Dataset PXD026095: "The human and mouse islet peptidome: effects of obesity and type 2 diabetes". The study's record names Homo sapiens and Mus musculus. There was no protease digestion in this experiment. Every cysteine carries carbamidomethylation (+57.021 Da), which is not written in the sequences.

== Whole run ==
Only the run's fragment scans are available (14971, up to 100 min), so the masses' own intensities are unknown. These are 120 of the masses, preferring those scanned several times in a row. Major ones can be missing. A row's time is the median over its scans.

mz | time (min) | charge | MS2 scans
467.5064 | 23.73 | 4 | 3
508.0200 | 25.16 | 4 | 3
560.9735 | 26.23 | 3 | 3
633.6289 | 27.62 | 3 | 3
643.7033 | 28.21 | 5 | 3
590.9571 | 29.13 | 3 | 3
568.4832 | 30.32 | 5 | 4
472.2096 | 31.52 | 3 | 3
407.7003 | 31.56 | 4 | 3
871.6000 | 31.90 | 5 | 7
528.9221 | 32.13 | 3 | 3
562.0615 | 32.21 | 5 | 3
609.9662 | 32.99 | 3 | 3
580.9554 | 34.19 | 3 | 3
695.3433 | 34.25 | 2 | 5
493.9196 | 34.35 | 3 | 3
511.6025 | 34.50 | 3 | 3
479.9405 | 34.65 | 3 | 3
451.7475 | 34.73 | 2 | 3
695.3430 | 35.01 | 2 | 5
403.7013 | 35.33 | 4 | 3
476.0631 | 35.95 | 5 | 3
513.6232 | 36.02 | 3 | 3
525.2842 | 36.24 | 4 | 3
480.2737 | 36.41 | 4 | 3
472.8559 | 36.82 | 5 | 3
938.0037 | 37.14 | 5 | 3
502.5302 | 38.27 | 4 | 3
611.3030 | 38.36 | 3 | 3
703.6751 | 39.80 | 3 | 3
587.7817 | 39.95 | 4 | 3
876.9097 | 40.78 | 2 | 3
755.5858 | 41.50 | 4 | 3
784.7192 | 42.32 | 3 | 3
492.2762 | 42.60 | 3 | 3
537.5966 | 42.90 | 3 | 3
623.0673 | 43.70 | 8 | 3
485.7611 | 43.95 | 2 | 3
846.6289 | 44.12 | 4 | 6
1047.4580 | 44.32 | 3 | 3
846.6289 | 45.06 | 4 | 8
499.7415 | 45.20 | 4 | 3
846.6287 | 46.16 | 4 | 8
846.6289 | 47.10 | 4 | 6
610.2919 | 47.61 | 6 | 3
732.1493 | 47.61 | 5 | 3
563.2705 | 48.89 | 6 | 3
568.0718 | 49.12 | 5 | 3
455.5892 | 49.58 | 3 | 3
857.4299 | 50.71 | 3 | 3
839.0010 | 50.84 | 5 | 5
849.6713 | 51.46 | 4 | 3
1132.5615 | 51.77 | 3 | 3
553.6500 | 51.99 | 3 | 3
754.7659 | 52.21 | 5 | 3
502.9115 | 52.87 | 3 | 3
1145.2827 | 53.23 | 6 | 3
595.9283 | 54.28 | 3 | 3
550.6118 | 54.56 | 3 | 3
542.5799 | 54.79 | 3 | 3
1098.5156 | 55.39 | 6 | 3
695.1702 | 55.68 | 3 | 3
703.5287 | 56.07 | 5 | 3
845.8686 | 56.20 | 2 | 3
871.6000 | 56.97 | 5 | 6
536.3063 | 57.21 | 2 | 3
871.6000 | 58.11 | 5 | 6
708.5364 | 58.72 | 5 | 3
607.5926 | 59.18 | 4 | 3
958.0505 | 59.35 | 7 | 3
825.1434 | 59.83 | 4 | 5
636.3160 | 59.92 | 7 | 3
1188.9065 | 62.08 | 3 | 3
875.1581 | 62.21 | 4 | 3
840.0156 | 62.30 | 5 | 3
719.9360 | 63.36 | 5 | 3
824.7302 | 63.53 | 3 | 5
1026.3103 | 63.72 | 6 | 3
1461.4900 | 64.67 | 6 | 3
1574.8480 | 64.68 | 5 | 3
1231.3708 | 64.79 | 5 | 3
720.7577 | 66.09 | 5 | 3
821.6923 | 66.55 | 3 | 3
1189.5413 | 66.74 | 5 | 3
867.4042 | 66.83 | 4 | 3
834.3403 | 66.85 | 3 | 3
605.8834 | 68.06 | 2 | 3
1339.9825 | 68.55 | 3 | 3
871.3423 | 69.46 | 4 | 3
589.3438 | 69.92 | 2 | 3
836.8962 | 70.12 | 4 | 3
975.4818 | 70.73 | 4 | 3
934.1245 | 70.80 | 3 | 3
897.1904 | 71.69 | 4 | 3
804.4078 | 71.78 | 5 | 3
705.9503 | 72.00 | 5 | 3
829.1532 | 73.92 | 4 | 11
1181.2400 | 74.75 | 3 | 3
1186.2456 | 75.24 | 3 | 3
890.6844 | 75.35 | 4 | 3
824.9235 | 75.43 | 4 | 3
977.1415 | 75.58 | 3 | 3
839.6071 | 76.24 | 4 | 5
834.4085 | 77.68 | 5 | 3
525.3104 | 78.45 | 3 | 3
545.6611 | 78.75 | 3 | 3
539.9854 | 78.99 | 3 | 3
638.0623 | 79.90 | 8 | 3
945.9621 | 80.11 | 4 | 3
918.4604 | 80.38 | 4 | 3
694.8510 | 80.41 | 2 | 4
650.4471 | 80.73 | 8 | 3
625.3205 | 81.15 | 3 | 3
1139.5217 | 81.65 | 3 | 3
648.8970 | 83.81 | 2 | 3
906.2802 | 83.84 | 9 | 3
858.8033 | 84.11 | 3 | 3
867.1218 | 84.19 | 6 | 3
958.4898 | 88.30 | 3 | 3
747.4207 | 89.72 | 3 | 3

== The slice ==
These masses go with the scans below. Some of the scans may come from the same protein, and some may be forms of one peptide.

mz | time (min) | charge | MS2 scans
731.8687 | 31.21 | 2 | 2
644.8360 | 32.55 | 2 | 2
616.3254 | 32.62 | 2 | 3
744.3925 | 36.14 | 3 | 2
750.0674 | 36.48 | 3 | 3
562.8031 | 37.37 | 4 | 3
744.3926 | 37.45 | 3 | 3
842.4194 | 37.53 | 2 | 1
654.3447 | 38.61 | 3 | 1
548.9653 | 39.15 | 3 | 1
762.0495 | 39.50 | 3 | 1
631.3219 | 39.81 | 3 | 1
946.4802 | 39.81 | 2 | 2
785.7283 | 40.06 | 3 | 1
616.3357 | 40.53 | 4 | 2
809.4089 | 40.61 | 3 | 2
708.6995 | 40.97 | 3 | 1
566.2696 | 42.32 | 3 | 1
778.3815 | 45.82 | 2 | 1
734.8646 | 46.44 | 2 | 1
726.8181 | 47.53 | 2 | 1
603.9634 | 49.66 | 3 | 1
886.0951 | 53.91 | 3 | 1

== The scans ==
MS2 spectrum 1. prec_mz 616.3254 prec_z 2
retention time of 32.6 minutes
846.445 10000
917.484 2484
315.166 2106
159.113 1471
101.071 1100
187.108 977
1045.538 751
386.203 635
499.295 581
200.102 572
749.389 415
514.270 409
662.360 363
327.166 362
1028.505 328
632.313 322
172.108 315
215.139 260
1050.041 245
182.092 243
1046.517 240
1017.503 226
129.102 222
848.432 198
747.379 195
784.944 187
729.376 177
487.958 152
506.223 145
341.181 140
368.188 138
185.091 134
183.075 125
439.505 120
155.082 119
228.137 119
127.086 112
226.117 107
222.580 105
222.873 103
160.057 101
Matches: {"SVQAPSYGARPV": 0.99}
Source protein: Keratin, type I cytoskeletal 18 (KRT18, P05783, Homo sapiens) (or a close relative)
Annotated peaks: y2 = 215.139 | y5 = 499.295 | y6 = 662.360 | y7 = 749.389 | y8 = 846.445 | y9 = 917.484 | y10 = 1045.538 | b2 = 187.108 | b3 = 315.166 | b4 = 386.203 | b10 = 1017.503 | y10-NH3 = 1028.505 | y10-H2O++ = 514.270 | b4-H2O = 368.188 | a2 = 159.113 | internal QA-CO = 172.108 | internal PS = 185.091 | internal QA = 200.102 | internal PSYGAR = 632.313 | Imm-Q = 101.071

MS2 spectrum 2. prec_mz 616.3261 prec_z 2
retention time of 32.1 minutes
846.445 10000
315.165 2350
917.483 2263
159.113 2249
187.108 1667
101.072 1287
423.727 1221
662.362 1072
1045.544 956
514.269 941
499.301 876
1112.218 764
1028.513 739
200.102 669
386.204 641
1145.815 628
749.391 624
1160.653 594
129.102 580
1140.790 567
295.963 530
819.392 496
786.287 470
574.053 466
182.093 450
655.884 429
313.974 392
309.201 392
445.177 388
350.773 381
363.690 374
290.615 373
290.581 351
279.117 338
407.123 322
Same precursor as scan 1. The peaks in common include that scan's b3, b4, y5, y6, y7, y8, y9 and y10.
Matches: {"SVQAPSYGARPV": 0.99}
Source protein: Keratin, type I cytoskeletal 18 (KRT18, P05783, Homo sapiens) (or a close relative)
Annotated peaks: y5 = 499.301 | y6 = 662.362 | y7 = 749.391 | y8 = 846.445 | y8++ = 423.727 | y9 = 917.483 | y10 = 1045.544 | b2 = 187.108 | b3 = 315.165 | b4 = 386.204 | y10-NH3 = 1028.513 | y10-H2O++ = 514.269 | a2 = 159.113 | internal QA = 200.102 | Imm-Q = 101.072

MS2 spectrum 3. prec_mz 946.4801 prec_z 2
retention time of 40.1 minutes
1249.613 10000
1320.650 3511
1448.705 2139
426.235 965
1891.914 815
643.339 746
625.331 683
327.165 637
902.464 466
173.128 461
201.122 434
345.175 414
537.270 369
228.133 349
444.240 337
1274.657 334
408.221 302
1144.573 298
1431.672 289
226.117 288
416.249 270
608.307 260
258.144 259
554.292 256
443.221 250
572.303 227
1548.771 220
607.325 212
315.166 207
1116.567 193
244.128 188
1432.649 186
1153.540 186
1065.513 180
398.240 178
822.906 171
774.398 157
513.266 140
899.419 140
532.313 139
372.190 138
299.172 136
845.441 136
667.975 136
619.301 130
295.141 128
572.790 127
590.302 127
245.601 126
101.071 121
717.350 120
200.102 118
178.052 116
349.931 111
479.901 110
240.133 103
Matches: {"SLGSVQAPSYGARPVSSAAS": 0.99}
Source protein: Keratin, type I cytoskeletal 18 (KRT18, P05783, Homo sapiens) (or a close relative)
Annotated peaks: y8 = 774.398 | y9 = 845.441 | y10 = 902.464 | y11 = 1065.513 | y13 = 1249.613 | y14 = 1320.650 | y15 = 1448.705 | b2 = 201.122 | b3 = 258.144 | b4 = 345.175 | b5 = 444.240 | b6 = 572.303 | b7 = 643.339 | b13 = 1274.657 | b17++ = 822.906 | y10-NH3++ = 443.221 | y15-NH3 = 1431.672 | b3-H2O = 240.133 | b4-H2O = 327.165 | b5-H2O = 426.235 | b6-H2O = 554.292 | b7-H2O = 625.331 | a2 = 173.128 | a5 = 416.249 | internal QA = 200.102 | internal GSV-H2O = 226.117 | internal VQ = 228.133 | internal GSV = 244.128 | internal VQA = 299.172 | internal SVQ = 315.166 | internal PVSSAA = 513.266 | Imm-Q = 101.071

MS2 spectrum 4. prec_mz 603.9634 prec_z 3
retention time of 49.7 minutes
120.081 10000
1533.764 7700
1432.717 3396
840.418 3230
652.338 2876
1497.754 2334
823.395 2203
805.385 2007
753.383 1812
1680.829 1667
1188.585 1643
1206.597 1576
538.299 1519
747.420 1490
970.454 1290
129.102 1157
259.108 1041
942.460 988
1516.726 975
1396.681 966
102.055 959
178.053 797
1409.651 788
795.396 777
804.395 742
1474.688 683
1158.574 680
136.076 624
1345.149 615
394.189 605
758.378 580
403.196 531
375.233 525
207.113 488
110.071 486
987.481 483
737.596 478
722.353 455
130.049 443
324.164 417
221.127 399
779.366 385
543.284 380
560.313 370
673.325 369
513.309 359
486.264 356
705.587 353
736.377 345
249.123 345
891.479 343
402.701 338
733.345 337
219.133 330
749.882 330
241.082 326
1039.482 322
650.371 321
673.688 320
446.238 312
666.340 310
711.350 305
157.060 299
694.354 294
Matches: {"[Acetyl]-SFTTRSTFSTNYRSL": 0.99}
Source protein: Keratin, type I cytoskeletal 18 (KRT18, P05783, Homo sapiens) (or a close relative)
Annotated peaks: y2 = 219.133 | y3 = 375.233 | y4 = 538.299 | y5 = 652.338 | y6 = 753.383 | y7 = 840.418 | y8 = 987.481 | y11++ = 666.340 | y12 = 1432.717 | y13 = 1533.764 | y14 = 1680.829 | b1 = 130.049 | b6 = 722.353 | b7 = 823.395 | b8 = 970.454 | y13-NH3 = 1516.726 | y13-H2O++ = 758.378 | b2-H2O = 259.108 | b7-H2O = 805.385 | b7-H2O++ = 403.196 | b9-H2O = 1039.482 | a1 = 102.055 | a2 = 249.123 | a6 = 694.354 | a7 = 795.396 | a8 = 942.460 | Imm-F = 120.081 | Imm-Y = 136.076

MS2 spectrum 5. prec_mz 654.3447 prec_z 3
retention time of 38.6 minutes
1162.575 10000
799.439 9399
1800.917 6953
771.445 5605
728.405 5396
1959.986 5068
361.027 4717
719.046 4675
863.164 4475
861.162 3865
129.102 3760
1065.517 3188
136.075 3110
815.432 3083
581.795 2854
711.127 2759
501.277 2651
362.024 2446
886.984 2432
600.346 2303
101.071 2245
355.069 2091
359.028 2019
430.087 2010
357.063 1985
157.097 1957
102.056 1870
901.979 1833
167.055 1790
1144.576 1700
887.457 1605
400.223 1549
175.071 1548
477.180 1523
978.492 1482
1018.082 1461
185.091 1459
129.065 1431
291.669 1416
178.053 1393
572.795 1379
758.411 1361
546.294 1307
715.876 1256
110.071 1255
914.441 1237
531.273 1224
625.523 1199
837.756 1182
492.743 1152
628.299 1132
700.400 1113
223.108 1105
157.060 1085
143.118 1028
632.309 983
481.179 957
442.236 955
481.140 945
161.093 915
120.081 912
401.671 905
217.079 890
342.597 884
Matches: {"RSLGSVQAPSYGARPVSSAA": 0.99}
Source protein: Keratin, type I cytoskeletal 18 (KRT18, P05783, Homo sapiens) (or a close relative)
Annotated peaks: y2 = 161.093 | y6 = 531.273 | y8 = 758.411 | y9 = 815.432 | y10 = 978.492 | y11 = 1065.517 | y12 = 1162.575 | y12++ = 581.795 | b5 = 501.277 | b6 = 600.346 | b7 = 728.405 | b8 = 799.439 | b8++ = 400.223 | b14++ = 715.876 | b18 = 1800.917 | y12-H2O = 1144.576 | y12-H2O++ = 572.795 | b6-H2O++ = 291.669 | a8 = 771.445 | internal GA = 129.065 | internal SS-H2O = 157.060 | internal PS-CO = 157.097 | internal SS = 175.071 | internal PS = 185.091 | internal PSYGAR = 632.309 | Imm-Q = 101.071 | Imm-Y = 136.075

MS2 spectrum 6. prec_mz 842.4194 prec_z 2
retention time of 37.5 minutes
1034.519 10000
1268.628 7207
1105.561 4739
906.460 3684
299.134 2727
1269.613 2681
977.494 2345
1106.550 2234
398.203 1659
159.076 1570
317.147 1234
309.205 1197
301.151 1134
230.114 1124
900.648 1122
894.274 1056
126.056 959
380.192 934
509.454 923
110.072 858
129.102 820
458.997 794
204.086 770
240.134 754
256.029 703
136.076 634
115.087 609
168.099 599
Matches: {"SAASVYAGAGGSGSRISVS": 0.90}
Source protein: Keratin, type I cytoskeletal 18 (KRT18, P05783, Homo sapiens) (or a close relative)
Annotated peaks: y10 = 906.460 | y11 = 977.494 | y12 = 1034.519 | y13 = 1105.561 | y14 = 1268.628 | b2 = 159.076 | b3 = 230.114 | b4 = 317.147 | b4-H2O = 299.134 | b5-H2O = 398.203 | Imm-Y = 136.076

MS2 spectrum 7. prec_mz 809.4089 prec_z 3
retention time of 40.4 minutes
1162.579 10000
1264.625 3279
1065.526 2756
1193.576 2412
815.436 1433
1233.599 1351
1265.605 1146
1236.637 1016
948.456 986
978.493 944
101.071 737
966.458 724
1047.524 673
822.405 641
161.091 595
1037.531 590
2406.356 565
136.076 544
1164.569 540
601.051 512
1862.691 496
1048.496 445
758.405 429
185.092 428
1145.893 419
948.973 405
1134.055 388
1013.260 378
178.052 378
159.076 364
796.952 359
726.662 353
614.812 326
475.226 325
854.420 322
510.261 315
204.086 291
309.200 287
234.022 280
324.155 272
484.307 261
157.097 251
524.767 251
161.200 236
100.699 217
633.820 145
Compared with scan 5, the neutral mass is about 465.19 Da heavier. The peaks in common include scan 5's y2, y8, y9, y10 and y12. Moved by the same mass, divided by the ion's charge: scan 5's b5 to 966.458 (b9 here), b6 to 1065.526 (b10 here), b7 to 1193.576 (b11 here), b8 to 1264.625 (b12 here), b14++ to 948.456 (b18++ here).
Matches: {"STNYRSLGSVQAPSYGARPVSSAA": 0.90}
Source protein: Keratin, type I cytoskeletal 18 (KRT18, P05783, Homo sapiens) (or a close relative)
Annotated peaks: y2 = 161.091 | y8 = 758.405 | y9 = 815.436 | y10 = 978.493 | y12 = 1162.579 | y13 = 1233.599 | b7 = 822.405 | b9 = 966.458 | b10 = 1065.526 | b11 = 1193.576 | b12 = 1264.625 | b18++ = 948.456 | b9-NH3++ = 475.226 | b10-H2O = 1047.524 | b10-NH3 = 1048.496 | b20-H2O++ = 1037.531 | internal PS-CO = 157.097 | internal SA = 159.076 | internal PS = 185.092 | Imm-Q = 101.071 | Imm-Y = 136.076

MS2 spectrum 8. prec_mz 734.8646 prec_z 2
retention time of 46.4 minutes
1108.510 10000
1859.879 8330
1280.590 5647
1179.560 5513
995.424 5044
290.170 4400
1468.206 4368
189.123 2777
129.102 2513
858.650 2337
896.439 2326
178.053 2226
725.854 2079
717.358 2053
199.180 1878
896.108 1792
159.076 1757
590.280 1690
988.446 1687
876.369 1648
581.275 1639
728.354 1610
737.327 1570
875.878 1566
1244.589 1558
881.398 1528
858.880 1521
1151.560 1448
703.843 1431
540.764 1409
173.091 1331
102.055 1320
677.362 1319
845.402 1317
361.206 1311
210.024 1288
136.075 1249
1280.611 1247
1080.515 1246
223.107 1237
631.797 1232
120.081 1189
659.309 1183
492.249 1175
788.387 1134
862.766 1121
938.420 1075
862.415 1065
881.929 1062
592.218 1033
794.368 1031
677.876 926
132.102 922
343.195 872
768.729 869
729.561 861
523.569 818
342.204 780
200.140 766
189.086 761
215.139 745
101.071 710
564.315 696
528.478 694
Matches: {"TSFRGGMGSGGLATGI": 0.99}
Source protein: Keratin, type I cytoskeletal 18 (KRT18, P05783, Homo sapiens) (or a close relative)
Annotated peaks: y1 = 132.102 | y2 = 189.123 | y3 = 290.170 | y4 = 361.206 | b2 = 189.086 | b4 = 492.249 | b7 = 737.327 | b8 = 794.368 | b9 = 881.398 | b10 = 938.420 | b11 = 995.424 | b12 = 1108.510 | b13 = 1179.560 | b13++ = 590.280 | b14 = 1280.611 | y4-H2O = 343.195 | y10-H2O = 845.402 | b13-H2O++ = 581.275 | b14-H2O++ = 631.797 | a12 = 1080.515 | a13 = 1151.560 | precursor-H2O++ = 725.854 | Imm-F = 120.081

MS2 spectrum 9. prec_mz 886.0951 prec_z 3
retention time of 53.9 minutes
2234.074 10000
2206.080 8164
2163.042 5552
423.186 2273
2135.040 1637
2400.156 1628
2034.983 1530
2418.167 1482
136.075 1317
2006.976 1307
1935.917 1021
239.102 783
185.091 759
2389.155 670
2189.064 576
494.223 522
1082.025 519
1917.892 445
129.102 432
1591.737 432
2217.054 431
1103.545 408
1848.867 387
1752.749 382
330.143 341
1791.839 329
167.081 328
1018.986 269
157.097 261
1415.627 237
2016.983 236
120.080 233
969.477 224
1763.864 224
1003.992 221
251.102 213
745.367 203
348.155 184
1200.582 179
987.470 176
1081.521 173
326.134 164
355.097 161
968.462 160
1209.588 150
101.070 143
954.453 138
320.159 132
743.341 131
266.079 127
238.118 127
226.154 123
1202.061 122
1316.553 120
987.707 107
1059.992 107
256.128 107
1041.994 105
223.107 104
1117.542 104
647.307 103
Matches: {"[Acetyl]-SFTTRSTFSTNYRSLGSVQAPSYG": 0.90}
Source protein: Keratin, type I cytoskeletal 18 (KRT18, P05783, Homo sapiens) (or a close relative)
Annotated peaks: y2 = 239.102 | y3 = 326.134 | y4 = 423.186 | y5 = 494.223 | b13 = 1591.737 | b16 = 1848.867 | b17 = 1935.917 | b17++ = 968.462 | b18 = 2034.983 | b19 = 2163.042 | b19++ = 1082.025 | b20 = 2234.074 | b20++ = 1117.542 | b22 = 2418.167 | b22++ = 1209.588 | b17-H2O = 1917.892 | b18-H2O = 2016.983 | b20-NH3 = 2217.054 | b22-H2O = 2400.156 | b22-H2O++ = 1200.582 | a18 = 2006.976 | a19 = 2135.040 | a20 = 2206.080 | internal PS-CO = 157.097 | internal PS-H2O = 167.081 | internal PS = 185.091 | internal SY-CO = 223.107 | internal APS-H2O = 238.118 | internal SY = 251.102 | internal APS = 256.128 | internal PSY-H2O = 330.143 | internal PSY = 348.155 | Imm-Q = 101.070 | Imm-F = 120.080 | Imm-Y = 136.075

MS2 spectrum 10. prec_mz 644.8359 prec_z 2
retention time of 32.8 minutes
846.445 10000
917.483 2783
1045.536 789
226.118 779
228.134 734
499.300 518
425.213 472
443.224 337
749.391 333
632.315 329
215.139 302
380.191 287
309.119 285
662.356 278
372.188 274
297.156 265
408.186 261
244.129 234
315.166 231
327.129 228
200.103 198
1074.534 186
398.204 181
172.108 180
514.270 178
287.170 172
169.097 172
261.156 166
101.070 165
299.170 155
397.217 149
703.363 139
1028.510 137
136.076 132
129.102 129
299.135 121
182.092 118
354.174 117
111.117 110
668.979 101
Compared with scan 2, the neutral mass is about 57.02 Da heavier. Shared peaks include that scan's y5, y6, y7, y8, y9 and y10. Shifted by that mass: scan 2's b2 to 244.129 (b3 here), b3 to 372.188 (b4 here), b4 to 443.224 (b5 here).
Matches: {"GSVQAPSYGARPV": 0.99}
Source protein: Keratin, type I cytoskeletal 18 (KRT18, P05783, Homo sapiens) (or a close relative)
Annotated peaks: y2 = 215.139 | y5 = 499.300 | y6 = 662.356 | y7 = 749.391 | y8 = 846.445 | y9 = 917.483 | y10 = 1045.536 | b3 = 244.129 | b4 = 372.188 | b5 = 443.224 | b11 = 1074.534 | y10-NH3 = 1028.510 | y10-H2O++ = 514.270 | b3-H2O = 226.118 | b4-H2O = 354.174 | b5-H2O = 425.213 | internal AP = 169.097 | internal QA-CO = 172.108 | internal QA = 200.103 | internal VQ = 228.134 | internal QAP = 297.156 | internal VQA = 299.170 | internal SVQ = 315.166 | internal PSYGAR = 632.315 | Imm-Q = 101.070 | Imm-Y = 136.076

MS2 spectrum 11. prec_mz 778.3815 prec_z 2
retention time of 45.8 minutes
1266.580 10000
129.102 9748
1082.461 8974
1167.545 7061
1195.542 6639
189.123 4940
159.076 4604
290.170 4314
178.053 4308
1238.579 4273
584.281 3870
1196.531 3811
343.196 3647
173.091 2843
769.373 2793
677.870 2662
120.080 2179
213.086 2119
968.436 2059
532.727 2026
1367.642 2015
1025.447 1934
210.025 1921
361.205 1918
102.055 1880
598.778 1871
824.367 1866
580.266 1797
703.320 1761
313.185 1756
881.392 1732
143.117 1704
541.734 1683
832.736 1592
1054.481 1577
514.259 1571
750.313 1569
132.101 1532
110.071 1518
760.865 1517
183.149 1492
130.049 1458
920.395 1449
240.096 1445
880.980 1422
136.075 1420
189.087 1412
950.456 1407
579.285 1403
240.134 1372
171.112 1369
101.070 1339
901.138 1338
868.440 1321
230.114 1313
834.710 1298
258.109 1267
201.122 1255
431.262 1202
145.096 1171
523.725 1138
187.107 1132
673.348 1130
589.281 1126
Relative to scan 8, this peptide measures about 87.03 Da heavier. Shared peaks include scan 8's y1, y2, y3 and y4. Shifted by that mass: that scan's b4 to 579.285 (b5 here), b7 to 824.367 (b8 here), b8 to 881.392 (b9 here), b9 to 968.436 (b10 here), b10 to 1025.447 (b11 here).
Matches: {"STSFRGGMGSGGLATGI": 0.99}
Source protein: Keratin, type I cytoskeletal 18 (KRT18, P05783, Homo sapiens) (or a close relative)
Annotated peaks: y1 = 132.101 | y2 = 189.123 | y3 = 290.170 | y4 = 361.205 | b2 = 189.087 | b5 = 579.285 | b8 = 824.367 | b9 = 881.392 | b10 = 968.436 | b11 = 1025.447 | b12 = 1082.461 | b12++ = 541.734 | b13 = 1195.542 | b14 = 1266.580 | b15 = 1367.642 | y2-H2O = 171.112 | y4-H2O = 343.196 | b3-H2O = 258.109 | b12-H2O++ = 532.727 | b13-H2O++ = 589.281 | a13 = 1167.545 | a14 = 1238.579 | precursor-H2O++ = 769.373 | internal AT-CO = 145.096 | internal TG = 159.076 | internal AT = 173.091 | internal ATG = 230.114 | Imm-F = 120.080

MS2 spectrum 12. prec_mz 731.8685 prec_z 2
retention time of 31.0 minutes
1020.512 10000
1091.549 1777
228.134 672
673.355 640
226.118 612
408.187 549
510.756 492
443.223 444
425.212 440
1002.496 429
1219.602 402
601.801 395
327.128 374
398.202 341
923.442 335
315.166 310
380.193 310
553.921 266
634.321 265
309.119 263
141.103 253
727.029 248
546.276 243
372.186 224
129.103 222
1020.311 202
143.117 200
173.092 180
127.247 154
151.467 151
Relative to scan 10, this peptide measures about 174.07 Da heavier. The peaks in common include scan 10's b4 and b5. Shifted by that mass: scan 10's y5 to 673.355 (y7 here), y7 to 923.442 (y9 here), y8 to 1020.512 (y10 here), y9 to 1091.549 (y11 here), y10 to 1219.602 (y12 here).
Matches: {"GSVQAPSYGARPVSS": 0.90}
Source protein: Keratin, type I cytoskeletal 18 (KRT18, P05783, Homo sapiens) (or a close relative)
Annotated peaks: y7 = 673.355 | y9 = 923.442 | y10 = 1020.512 | y10++ = 510.756 | y11 = 1091.549 | y11++ = 546.276 | y12 = 1219.602 | b4 = 372.186 | b5 = 443.223 | y10-H2O = 1002.496 | y12-NH3++ = 601.801 | b3-H2O = 226.118 | b5-H2O = 425.212 | internal VQ = 228.134 | internal SVQ = 315.166

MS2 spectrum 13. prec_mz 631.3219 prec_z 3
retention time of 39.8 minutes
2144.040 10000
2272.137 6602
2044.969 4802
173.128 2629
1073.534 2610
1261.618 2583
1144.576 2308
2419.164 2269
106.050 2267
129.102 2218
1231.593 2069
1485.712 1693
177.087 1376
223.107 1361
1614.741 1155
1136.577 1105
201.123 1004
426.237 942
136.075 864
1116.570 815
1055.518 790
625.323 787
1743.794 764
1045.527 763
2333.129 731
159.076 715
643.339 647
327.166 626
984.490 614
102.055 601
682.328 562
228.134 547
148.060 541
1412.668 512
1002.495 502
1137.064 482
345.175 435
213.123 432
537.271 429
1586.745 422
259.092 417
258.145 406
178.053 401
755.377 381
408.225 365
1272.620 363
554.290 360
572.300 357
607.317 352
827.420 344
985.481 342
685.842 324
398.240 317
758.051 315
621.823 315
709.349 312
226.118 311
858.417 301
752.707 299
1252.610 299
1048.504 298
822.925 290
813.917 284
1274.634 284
Same neutral mass as scan 3, at another charge and at about the same time. The peaks in common include scan 3's b2, b3, b4, b6, b7 and b13.
Matches: {"SLGSVQAPSYGARPVSSAAS": 0.99}
Source protein: Keratin, type I cytoskeletal 18 (KRT18, P05783, Homo sapiens) (or a close relative)
Annotated peaks: y1 = 106.050 | y2 = 177.087 | y13++ = 625.323 | b2 = 201.123 | b3 = 258.145 | b4 = 345.175 | b6 = 572.300 | b7 = 643.339 | b9 = 827.420 | b13 = 1274.634 | b17++ = 822.925 | y2-H2O = 159.076 | y11-NH3 = 1048.504 | y13-H2O = 1231.593 | b4-H2O = 327.166 | b5-H2O = 426.237 | b6-H2O = 554.290 | b17-H2O++ = 813.917 | a2 = 173.128 | Imm-Y = 136.075

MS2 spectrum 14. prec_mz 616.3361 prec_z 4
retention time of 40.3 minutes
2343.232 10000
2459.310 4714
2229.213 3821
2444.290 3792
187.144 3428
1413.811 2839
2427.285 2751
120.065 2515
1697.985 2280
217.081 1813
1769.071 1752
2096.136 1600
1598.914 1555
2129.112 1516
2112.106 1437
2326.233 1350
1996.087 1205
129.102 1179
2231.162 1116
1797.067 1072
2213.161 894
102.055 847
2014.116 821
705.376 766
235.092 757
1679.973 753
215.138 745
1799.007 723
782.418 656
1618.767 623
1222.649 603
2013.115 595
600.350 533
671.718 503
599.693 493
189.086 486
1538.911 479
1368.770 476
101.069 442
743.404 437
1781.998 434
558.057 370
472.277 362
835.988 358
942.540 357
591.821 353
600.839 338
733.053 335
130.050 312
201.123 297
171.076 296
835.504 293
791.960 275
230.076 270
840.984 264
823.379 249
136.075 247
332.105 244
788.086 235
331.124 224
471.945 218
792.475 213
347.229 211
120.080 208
Matches: {"TIQKTTTRRIVDGKVVSETNDT": 0.90}
Source protein: Keratin, type I cytoskeletal 18 (KRT18, P05783, Homo sapiens) (or a close relative)
Annotated peaks: y1 = 120.065 | y2 = 235.092 | b2 = 215.138 | b12 = 1413.811 | b12+++ = 471.945 | b14 = 1598.914 | b15 = 1697.985 | b16 = 1797.067 | b16+++ = 599.693 | b17++ = 942.540 | b18 = 2013.115 | b18+++ = 671.718 | b20+++ = 743.404 | b21 = 2343.232 | y1-H2O = 102.055 | y2-H2O = 217.081 | y3-H2O = 331.124 | y3-NH3 = 332.105 | y20-NH3 = 2231.162 | b15-H2O = 1679.973 | b15-NH3++ = 840.984 | b18-NH3 = 1996.087 | b21-NH3 = 2326.233 | a2 = 187.144 | a16 = 1769.071 | internal ND = 230.076 | Imm-Q = 101.069 | b12+++ iso1 = 472.277 | b18 iso1 = 2014.116

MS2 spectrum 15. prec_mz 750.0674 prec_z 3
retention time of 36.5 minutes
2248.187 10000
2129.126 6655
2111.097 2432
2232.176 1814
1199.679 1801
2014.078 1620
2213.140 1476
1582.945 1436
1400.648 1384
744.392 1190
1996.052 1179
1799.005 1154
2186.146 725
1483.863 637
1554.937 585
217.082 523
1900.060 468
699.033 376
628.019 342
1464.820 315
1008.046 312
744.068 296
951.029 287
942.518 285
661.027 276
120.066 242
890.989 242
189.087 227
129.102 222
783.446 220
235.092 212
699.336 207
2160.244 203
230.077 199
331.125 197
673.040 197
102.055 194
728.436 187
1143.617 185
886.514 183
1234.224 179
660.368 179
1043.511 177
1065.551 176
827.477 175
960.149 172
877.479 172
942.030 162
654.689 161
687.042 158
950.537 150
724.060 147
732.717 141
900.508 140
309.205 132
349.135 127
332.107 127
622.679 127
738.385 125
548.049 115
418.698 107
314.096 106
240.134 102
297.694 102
Against scan 14, this peptide measures about 214.13 Da lighter. Recurring here: that scan's y1 and y2. Moved by the same mass: scan 14's b12 to 1199.679 (b10 here), b15 to 1483.863 (b13 here), b16 to 1582.945 (b14 here), b18 to 1799.005 (b16 here), b21 to 2129.126 (b19 here).
Matches: {"QKTTTRRIVDGKVVSETNDT": 0.90}
Source protein: Keratin, type I cytoskeletal 18 (KRT18, P05783, Homo sapiens) (or a close relative)
Annotated peaks: y1 = 120.066 | y2 = 235.092 | y3 = 349.135 | b10 = 1199.679 | b13 = 1483.863 | b14 = 1582.945 | b16 = 1799.005 | b17 = 1900.060 | b17++ = 950.537 | b18 = 2014.078 | b19 = 2129.126 | y1-H2O = 102.055 | y2-H2O = 217.082 | y3-H2O = 331.125 | y3-NH3 = 332.107 | b2-NH3 = 240.134 | b14-NH3++ = 783.446 | b16-H2O++ = 890.989 | b17-NH3++ = 942.030 | b19-H2O = 2111.097 | a14 = 1554.937 | precursor-H2O+++ = 744.068 | precursor-NH3+++ = 744.392 | precursor = 2248.187 | internal ND = 230.077

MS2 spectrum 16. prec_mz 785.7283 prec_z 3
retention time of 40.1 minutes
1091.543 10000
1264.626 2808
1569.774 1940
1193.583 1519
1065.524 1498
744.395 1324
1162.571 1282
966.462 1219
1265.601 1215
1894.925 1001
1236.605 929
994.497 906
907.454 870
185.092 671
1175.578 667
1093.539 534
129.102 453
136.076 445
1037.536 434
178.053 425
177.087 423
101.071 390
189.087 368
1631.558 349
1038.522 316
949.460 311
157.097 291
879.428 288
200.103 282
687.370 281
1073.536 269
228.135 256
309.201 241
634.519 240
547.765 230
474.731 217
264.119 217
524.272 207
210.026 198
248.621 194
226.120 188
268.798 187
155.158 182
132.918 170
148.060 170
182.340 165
Compared with scan 7, the neutral mass is about 71.04 Da lighter. The peaks in common include that scan's b9, b10, b11 and b12. Shifted by that mass: that scan's y8 to 687.370 (y7 here), y9 to 744.395 (y8 here), y10 to 907.454 (y9 here), y12 to 1091.543 (y11 here), y13 to 1162.571 (y12 here).
Matches: {"STNYRSLGSVQAPSYGARPVSSA": 0.99}
Source protein: Keratin, type I cytoskeletal 18 (KRT18, P05783, Homo sapiens) (or a close relative)
Annotated peaks: y2 = 177.087 | y3 = 264.119 | y7 = 687.370 | y8 = 744.395 | y9 = 907.454 | y10 = 994.497 | y11 = 1091.543 | y12 = 1162.571 | b2 = 189.087 | b8 = 879.428 | b9 = 966.462 | b10 = 1065.524 | b11 = 1193.583 | b12 = 1264.626 | y11-H2O = 1073.536 | b9-H2O++ = 474.731 | b10-H2O++ = 524.272 | b11-H2O = 1175.578 | b20-H2O++ = 1037.536 | internal PS-CO = 157.097 | internal PS = 185.092 | internal QA = 200.103 | internal VQ = 228.135 | Imm-Q = 101.071 | Imm-Y = 136.076

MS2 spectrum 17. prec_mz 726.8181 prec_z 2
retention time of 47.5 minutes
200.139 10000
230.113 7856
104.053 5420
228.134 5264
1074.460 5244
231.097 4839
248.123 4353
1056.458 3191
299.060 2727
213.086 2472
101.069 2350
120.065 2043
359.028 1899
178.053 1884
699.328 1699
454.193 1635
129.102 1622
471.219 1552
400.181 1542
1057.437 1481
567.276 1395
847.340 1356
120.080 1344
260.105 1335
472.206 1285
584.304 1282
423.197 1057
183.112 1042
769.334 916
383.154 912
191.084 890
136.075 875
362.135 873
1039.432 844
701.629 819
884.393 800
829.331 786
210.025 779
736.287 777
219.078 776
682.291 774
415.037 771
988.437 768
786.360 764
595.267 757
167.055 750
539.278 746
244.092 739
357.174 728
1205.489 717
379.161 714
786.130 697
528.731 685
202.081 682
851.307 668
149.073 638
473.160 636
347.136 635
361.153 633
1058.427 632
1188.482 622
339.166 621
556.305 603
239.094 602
Matches: {"NLGDALDSSNSMQT": 0.99}
Source protein: Keratin, type I cytoskeletal 18 (KRT18, P05783, Homo sapiens) (or a close relative)
Annotated peaks: y1 = 120.065 | y2 = 248.123 | y3 = 379.161 | b2 = 228.134 | b4 = 400.181 | b5 = 471.219 | b6 = 584.304 | b7 = 699.328 | b8 = 786.360 | b11 = 1074.460 | y2-H2O = 230.113 | y2-NH3 = 231.097 | y3-H2O = 361.153 | y3-NH3 = 362.135 | y7-H2O = 736.287 | y8-H2O = 851.307 | b4-NH3 = 383.154 | b5-NH3 = 454.193 | b6-NH3 = 567.276 | b8-NH3 = 769.334 | b11-H2O = 1056.458 | b11-NH3 = 1057.437 | b12-NH3 = 1188.482 | a2 = 200.139 | a6 = 556.305 | internal SM-CO = 191.084 | internal SN = 202.081 | internal SM = 219.078 | internal GDA = 244.092 | internal MQ = 260.105 | internal SMQ = 347.136 | internal LGDA = 357.174 | Imm-M = 104.053

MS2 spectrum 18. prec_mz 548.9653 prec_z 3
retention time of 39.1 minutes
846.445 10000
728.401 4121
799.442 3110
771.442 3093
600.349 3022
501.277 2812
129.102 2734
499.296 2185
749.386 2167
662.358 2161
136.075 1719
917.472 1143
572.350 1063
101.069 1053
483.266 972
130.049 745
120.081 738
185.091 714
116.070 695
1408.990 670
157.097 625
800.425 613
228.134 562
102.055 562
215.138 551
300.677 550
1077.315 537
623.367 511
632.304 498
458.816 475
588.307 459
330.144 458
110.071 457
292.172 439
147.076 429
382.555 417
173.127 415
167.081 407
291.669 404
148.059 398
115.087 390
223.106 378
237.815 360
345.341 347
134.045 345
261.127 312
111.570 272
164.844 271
Compared with scan 5, this peptide measures about 316.14 Da lighter. Recurring here: that scan's b5, b6, b7 and b8. Moved by the same mass: scan 5's y6 to 215.138 (y2 here), y9 to 499.296 (y5 here), y10 to 662.358 (y6 here), y11 to 749.386 (y7 here), y12 to 846.445 (y8 here).
Matches: {"RSLGSVQAPSYGARPV": 0.99}
Source protein: Keratin, type I cytoskeletal 18 (KRT18, P05783, Homo sapiens) (or a close relative)
Annotated peaks: y2 = 215.138 | y5 = 499.296 | y6 = 662.358 | y7 = 749.386 | y8 = 846.445 | y9 = 917.472 | b5 = 501.277 | b6 = 600.349 | b6++ = 300.677 | b7 = 728.401 | b8 = 799.442 | b5-H2O = 483.266 | b6-H2O++ = 291.669 | a6 = 572.350 | a8 = 771.442 | internal PS-CO = 157.097 | internal PS-H2O = 167.081 | internal PS = 185.091 | internal VQ = 228.134 | Imm-Q = 101.069 | Imm-Y = 136.075

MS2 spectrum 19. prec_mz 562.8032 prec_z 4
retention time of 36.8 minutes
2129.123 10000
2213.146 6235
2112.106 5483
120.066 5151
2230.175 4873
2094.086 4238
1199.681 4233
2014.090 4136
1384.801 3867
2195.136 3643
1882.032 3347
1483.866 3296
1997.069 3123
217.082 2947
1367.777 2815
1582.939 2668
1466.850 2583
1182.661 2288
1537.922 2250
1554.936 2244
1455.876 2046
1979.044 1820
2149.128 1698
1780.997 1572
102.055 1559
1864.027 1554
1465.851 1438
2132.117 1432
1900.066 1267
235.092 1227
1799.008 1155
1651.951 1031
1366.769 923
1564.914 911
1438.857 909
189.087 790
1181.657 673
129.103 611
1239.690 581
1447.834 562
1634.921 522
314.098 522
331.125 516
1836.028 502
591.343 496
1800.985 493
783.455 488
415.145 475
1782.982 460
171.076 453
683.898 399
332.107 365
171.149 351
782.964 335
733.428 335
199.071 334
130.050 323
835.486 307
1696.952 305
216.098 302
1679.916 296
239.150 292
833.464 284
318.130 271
Same neutral mass as scan 15, at another charge and at about the same time. Shared peaks include that scan's b13, b14, b16, b17, b18, b19, y1 and y2.
Matches: {"QKTTTRRIVDGKVVSETNDT": 0.90}
Source protein: Keratin, type I cytoskeletal 18 (KRT18, P05783, Homo sapiens) (or a close relative)
Annotated peaks: y1 = 120.066 | y2 = 235.092 | b10 = 1199.681 | b12 = 1384.801 | b13 = 1483.866 | b14 = 1582.939 | b15++ = 835.486 | b16 = 1799.008 | b17 = 1900.066 | b18 = 2014.090 | b19 = 2129.123 | y1-H2O = 102.055 | y2-H2O = 217.082 | y3-H2O = 331.125 | y3-NH3 = 332.107 | b2-H2O = 239.150 | b10-H2O = 1181.657 | b10-NH3 = 1182.661 | b10-H2O++ = 591.343 | b11-NH3 = 1239.690 | b12-H2O = 1366.769 | b12-NH3 = 1367.777 | b12-H2O++ = 683.898 | b13-H2O = 1465.851 | b13-NH3 = 1466.850 | b13-H2O++ = 733.428 | b14-H2O = 1564.914 | b14-H2O++ = 782.964 | b14-NH3++ = 783.455 | b15-H2O = 1651.951 | b16-H2O = 1780.997 | b17-H2O = 1882.032 | b18-NH3 = 1997.069 | b19-NH3 = 2112.106 | a13 = 1455.876 | a14 = 1554.936 | internal TN = 216.098 | internal SET = 318.130

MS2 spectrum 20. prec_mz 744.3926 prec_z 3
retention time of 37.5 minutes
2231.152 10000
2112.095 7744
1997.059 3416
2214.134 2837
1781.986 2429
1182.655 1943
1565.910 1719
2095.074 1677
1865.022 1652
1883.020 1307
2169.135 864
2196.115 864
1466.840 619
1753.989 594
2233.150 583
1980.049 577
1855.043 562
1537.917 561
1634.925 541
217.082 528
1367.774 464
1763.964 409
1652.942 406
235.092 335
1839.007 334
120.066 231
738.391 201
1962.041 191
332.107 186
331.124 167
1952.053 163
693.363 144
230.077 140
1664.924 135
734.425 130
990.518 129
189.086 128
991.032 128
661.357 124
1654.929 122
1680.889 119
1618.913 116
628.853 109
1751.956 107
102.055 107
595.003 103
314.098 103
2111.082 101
Relative to scan 15, this peptide measures about 17.02 Da lighter. Shared peaks include that scan's y1 and y2. Moved by the same mass: that scan's b10 to 1182.655, b13 to 1466.840, b14 to 1565.910, b16 to 1781.986, b17 to 1883.020.
Matches: {"[Gln->pyro-Glu]-QKTTTRRIVDGKVVSETNDT": 0.90}
Source protein: Keratin, type I cytoskeletal 18 (KRT18, P05783, Homo sapiens) (or a close relative)
Annotated peaks: y1 = 120.066 | y2 = 235.092 | b10 = 1182.655 | b12 = 1367.774 | b13 = 1466.840 | b14 = 1565.910 | b15 = 1652.942 | b16 = 1781.986 | b17 = 1883.020 | b18 = 1997.059 | b19 = 2112.095 | y1-H2O = 102.055 | y2-H2O = 217.082 | y3-H2O = 331.124 | y3-NH3 = 332.107 | b15-H2O = 1634.925 | b16-H2O = 1763.964 | b17-H2O = 1865.022 | b18-NH3 = 1980.049 | b19-NH3 = 2095.074 | a14 = 1537.917 | a16 = 1753.989 | a17 = 1855.043 | precursor-H2O+++ = 738.391 | precursor = 2231.152 | internal ND = 230.077

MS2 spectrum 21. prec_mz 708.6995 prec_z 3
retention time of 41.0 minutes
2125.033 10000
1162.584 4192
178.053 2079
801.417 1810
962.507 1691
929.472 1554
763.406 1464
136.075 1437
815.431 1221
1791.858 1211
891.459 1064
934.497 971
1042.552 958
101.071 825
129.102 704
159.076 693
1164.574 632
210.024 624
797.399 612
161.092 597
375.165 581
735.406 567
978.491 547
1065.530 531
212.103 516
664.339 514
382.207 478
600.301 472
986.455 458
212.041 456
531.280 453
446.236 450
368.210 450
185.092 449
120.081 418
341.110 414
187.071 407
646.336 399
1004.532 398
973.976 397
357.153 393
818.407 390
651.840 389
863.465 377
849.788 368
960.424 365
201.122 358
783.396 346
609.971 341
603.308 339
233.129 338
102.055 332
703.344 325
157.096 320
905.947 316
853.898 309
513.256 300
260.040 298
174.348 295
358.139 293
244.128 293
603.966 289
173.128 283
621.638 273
Relative to scan 5, this peptide measures about 163.06 Da heavier. The peaks in common include scan 5's y2, y6, y9, y10, y11 and y12. Moved by the same mass, divided by the ion's charge: that scan's b5 to 664.339 (b6 here), b6 to 763.406 (b7 here), b7 to 891.459 (b8 here), b8 to 962.507 (b9 here), b14++ to 797.399 (b15++ here).
Matches: {"YRSLGSVQAPSYGARPVSSAA": 0.90}
Source protein: Keratin, type I cytoskeletal 18 (KRT18, P05783, Homo sapiens) (or a close relative)
Annotated peaks: y2 = 161.092 | y6 = 531.280 | y9 = 815.431 | y10 = 978.491 | y11 = 1065.530 | y12 = 1162.584 | b6 = 664.339 | b7 = 763.406 | b7++ = 382.207 | b8 = 891.459 | b8++ = 446.236 | b9 = 962.507 | b15++ = 797.399 | b6-H2O = 646.336 | b19-NH3++ = 973.976 | a8 = 863.465 | internal GSV = 244.128 | Imm-Q = 101.071 | Imm-Y = 136.075

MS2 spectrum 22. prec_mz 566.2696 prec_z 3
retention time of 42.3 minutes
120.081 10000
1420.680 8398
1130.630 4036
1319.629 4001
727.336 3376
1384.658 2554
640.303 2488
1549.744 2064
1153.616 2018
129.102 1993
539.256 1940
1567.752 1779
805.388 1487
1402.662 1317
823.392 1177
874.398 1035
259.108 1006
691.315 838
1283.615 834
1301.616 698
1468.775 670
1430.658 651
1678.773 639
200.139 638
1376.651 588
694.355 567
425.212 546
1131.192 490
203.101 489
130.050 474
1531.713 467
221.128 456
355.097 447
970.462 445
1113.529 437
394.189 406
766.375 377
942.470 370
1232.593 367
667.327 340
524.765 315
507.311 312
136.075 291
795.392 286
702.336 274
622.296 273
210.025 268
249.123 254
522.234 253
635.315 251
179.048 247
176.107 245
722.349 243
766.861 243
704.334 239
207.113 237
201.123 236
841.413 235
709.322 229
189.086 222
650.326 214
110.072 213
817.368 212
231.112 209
Relative to scan 4, the neutral mass is about 113.08 Da lighter. Shared peaks include scan 4's b1, b6, b7 and b8. Shifted by that mass: that scan's y4 to 425.212 (y3 here), y5 to 539.256 (y4 here), y6 to 640.303 (y5 here), y7 to 727.336 (y6 here), y8 to 874.398 (y7 here).
Matches: {"[Acetyl]-SFTTRSTFSTNYRS": 0.99}
Source protein: Keratin, type I cytoskeletal 18 (KRT18, P05783, Homo sapiens) (or a close relative)
Annotated peaks: y3 = 425.212 | y4 = 539.256 | y5 = 640.303 | y6 = 727.336 | y7 = 874.398 | y11 = 1319.629 | y12 = 1420.680 | y13 = 1567.752 | b1 = 130.050 | b5 = 635.315 | b6 = 722.349 | b7 = 823.392 | b8 = 970.462 | y4-NH3 = 522.234 | y5-H2O = 622.296 | y6-H2O = 709.322 | y11-H2O = 1301.616 | y12-H2O = 1402.662 | y12-NH3++ = 702.336 | y13-H2O = 1549.744 | b2-H2O = 259.108 | b6-H2O = 704.334 | b7-H2O = 805.388 | a2 = 249.123 | a6 = 694.355 | a8 = 942.470 | internal ST = 189.086 | internal TT = 203.101 | Imm-F = 120.081 | Imm-Y = 136.075

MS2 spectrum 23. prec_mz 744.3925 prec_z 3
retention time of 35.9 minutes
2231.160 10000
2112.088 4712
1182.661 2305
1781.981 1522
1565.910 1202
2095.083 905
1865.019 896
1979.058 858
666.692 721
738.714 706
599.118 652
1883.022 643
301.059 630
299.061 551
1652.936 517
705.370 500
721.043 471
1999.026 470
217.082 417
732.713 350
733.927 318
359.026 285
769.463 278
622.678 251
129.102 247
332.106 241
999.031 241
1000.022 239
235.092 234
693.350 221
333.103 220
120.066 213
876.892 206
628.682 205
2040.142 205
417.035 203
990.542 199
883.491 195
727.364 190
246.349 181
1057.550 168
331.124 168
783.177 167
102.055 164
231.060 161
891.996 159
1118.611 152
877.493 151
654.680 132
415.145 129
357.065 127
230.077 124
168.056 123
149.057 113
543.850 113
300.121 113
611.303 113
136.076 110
The same precursor as scan 20, but 2 min earlier. The peaks in common include that scan's b10, b14, b15, b16, b17, b19, y1 and y2.
Matches: {"[Gln->pyro-Glu]-QKTTTRRIVDGKVVSETNDT": 0.90}
Source protein: Keratin, type I cytoskeletal 18 (KRT18, P05783, Homo sapiens) (or a close relative)
Annotated peaks: y1 = 120.066 | y2 = 235.092 | b10 = 1182.661 | b13++ = 733.927 | b14 = 1565.910 | b15 = 1652.936 | b16 = 1781.981 | b17 = 1883.022 | b18++ = 999.031 | b19 = 2112.088 | y1-H2O = 102.055 | y2-H2O = 217.082 | y3-H2O = 331.124 | y3-NH3 = 332.106 | b17-H2O = 1865.019 | b18-H2O = 1979.058 | b18-NH3++ = 990.542 | b19-NH3 = 2095.083 | precursor-NH3+++ = 738.714 | precursor = 2231.160 | internal ND = 230.077

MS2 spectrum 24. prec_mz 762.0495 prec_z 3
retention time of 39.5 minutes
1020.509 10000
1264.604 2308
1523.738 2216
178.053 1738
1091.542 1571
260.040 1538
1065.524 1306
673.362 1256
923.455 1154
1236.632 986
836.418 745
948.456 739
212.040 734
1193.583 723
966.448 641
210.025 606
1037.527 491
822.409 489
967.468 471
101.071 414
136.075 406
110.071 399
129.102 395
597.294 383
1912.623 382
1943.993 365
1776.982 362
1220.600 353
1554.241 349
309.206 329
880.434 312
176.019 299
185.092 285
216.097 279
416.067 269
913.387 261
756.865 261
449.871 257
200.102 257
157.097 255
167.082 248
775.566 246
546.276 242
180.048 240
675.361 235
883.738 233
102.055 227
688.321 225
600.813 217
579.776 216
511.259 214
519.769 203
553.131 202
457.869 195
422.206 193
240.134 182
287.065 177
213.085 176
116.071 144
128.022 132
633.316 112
Relative to scan 16, the neutral mass is about 71.04 Da lighter. Shared peaks include that scan's b9, b10, b11 and b12. Shifted by that mass: that scan's y8 to 673.362 (y7 here), y9 to 836.418 (y8 here), y10 to 923.455 (y9 here), y11 to 1020.509 (y10 here), y12 to 1091.542 (y11 here).
Matches: {"STNYRSLGSVQAPSYGARPVSS": 0.90}
Source protein: Keratin, type I cytoskeletal 18 (KRT18, P05783, Homo sapiens) (or a close relative)
Annotated peaks: y7 = 673.362 | y8 = 836.418 | y9 = 923.455 | y10 = 1020.509 | y11 = 1091.542 | y11++ = 546.276 | b7 = 822.409 | b9 = 966.448 | b10 = 1065.524 | b11 = 1193.583 | b11++ = 597.294 | b12 = 1264.604 | b18++ = 948.456 | b20-H2O++ = 1037.527 | a12 = 1236.632 | internal PS-CO = 157.097 | internal PS-H2O = 167.082 | internal PS = 185.092 | internal QA = 200.102 | internal TN = 216.097 | Imm-Q = 101.071 | Imm-Y = 136.075

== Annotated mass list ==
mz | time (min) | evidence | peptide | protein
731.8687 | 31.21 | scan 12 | GSVQAPSYGARPVSS | KRT18 (or a close relative)
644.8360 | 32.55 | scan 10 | GSVQAPSYGARPV | KRT18 (or a close relative)
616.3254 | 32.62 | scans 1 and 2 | SVQAPSYGARPV | KRT18 (or a close relative)
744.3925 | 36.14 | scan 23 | [Gln->pyro-Glu]-QKTTTRRIVDGKVVSETNDT | KRT18 (or a close relative)
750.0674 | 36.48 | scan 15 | QKTTTRRIVDGKVVSETNDT | KRT18 (or a close relative)
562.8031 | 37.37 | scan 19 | QKTTTRRIVDGKVVSETNDT | KRT18 (or a close relative)
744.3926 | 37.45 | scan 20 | [Gln->pyro-Glu]-QKTTTRRIVDGKVVSETNDT | KRT18 (or a close relative)
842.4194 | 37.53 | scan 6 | SAASVYAGAGGSGSRISVS | KRT18 (or a close relative)
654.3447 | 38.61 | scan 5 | RSLGSVQAPSYGARPVSSAA | KRT18 (or a close relative)
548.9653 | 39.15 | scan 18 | RSLGSVQAPSYGARPV | KRT18 (or a close relative)
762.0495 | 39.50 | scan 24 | STNYRSLGSVQAPSYGARPVSS | KRT18 (or a close relative)
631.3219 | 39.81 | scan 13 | SLGSVQAPSYGARPVSSAAS | KRT18 (or a close relative)
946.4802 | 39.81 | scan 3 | SLGSVQAPSYGARPVSSAAS | KRT18 (or a close relative)
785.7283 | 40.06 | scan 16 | STNYRSLGSVQAPSYGARPVSSA | KRT18 (or a close relative)
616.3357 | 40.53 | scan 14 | TIQKTTTRRIVDGKVVSETNDT | KRT18 (or a close relative)
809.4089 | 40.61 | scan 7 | STNYRSLGSVQAPSYGARPVSSAA | KRT18 (or a close relative)
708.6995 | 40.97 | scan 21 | YRSLGSVQAPSYGARPVSSAA | KRT18 (or a close relative)
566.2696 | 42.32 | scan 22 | [Acetyl]-SFTTRSTFSTNYRS | KRT18 (or a close relative)
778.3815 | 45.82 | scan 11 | STSFRGGMGSGGLATGI | KRT18 (or a close relative)
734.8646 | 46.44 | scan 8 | TSFRGGMGSGGLATGI | KRT18 (or a close relative)
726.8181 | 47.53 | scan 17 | NLGDALDSSNSMQT | KRT18 (or a close relative)
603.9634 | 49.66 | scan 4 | [Acetyl]-SFTTRSTFSTNYRSL | KRT18 (or a close relative)
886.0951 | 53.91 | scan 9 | [Acetyl]-SFTTRSTFSTNYRSLGSVQAPSYG | KRT18 (or a close relative)

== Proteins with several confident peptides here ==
- Scans 1, 2, 3, 4, 5, 6, 7, 8, 9, 10, 11, 12, 13, 14, 15, 16, 17, 18, 19, 20, 21, 22, 23 and 24: 19 peptides of Keratin, type I cytoskeletal 18 (KRT18, P05783, Homo sapiens). These scans cover residues 2-49, 51-67 and 391-425 of its 430 residues.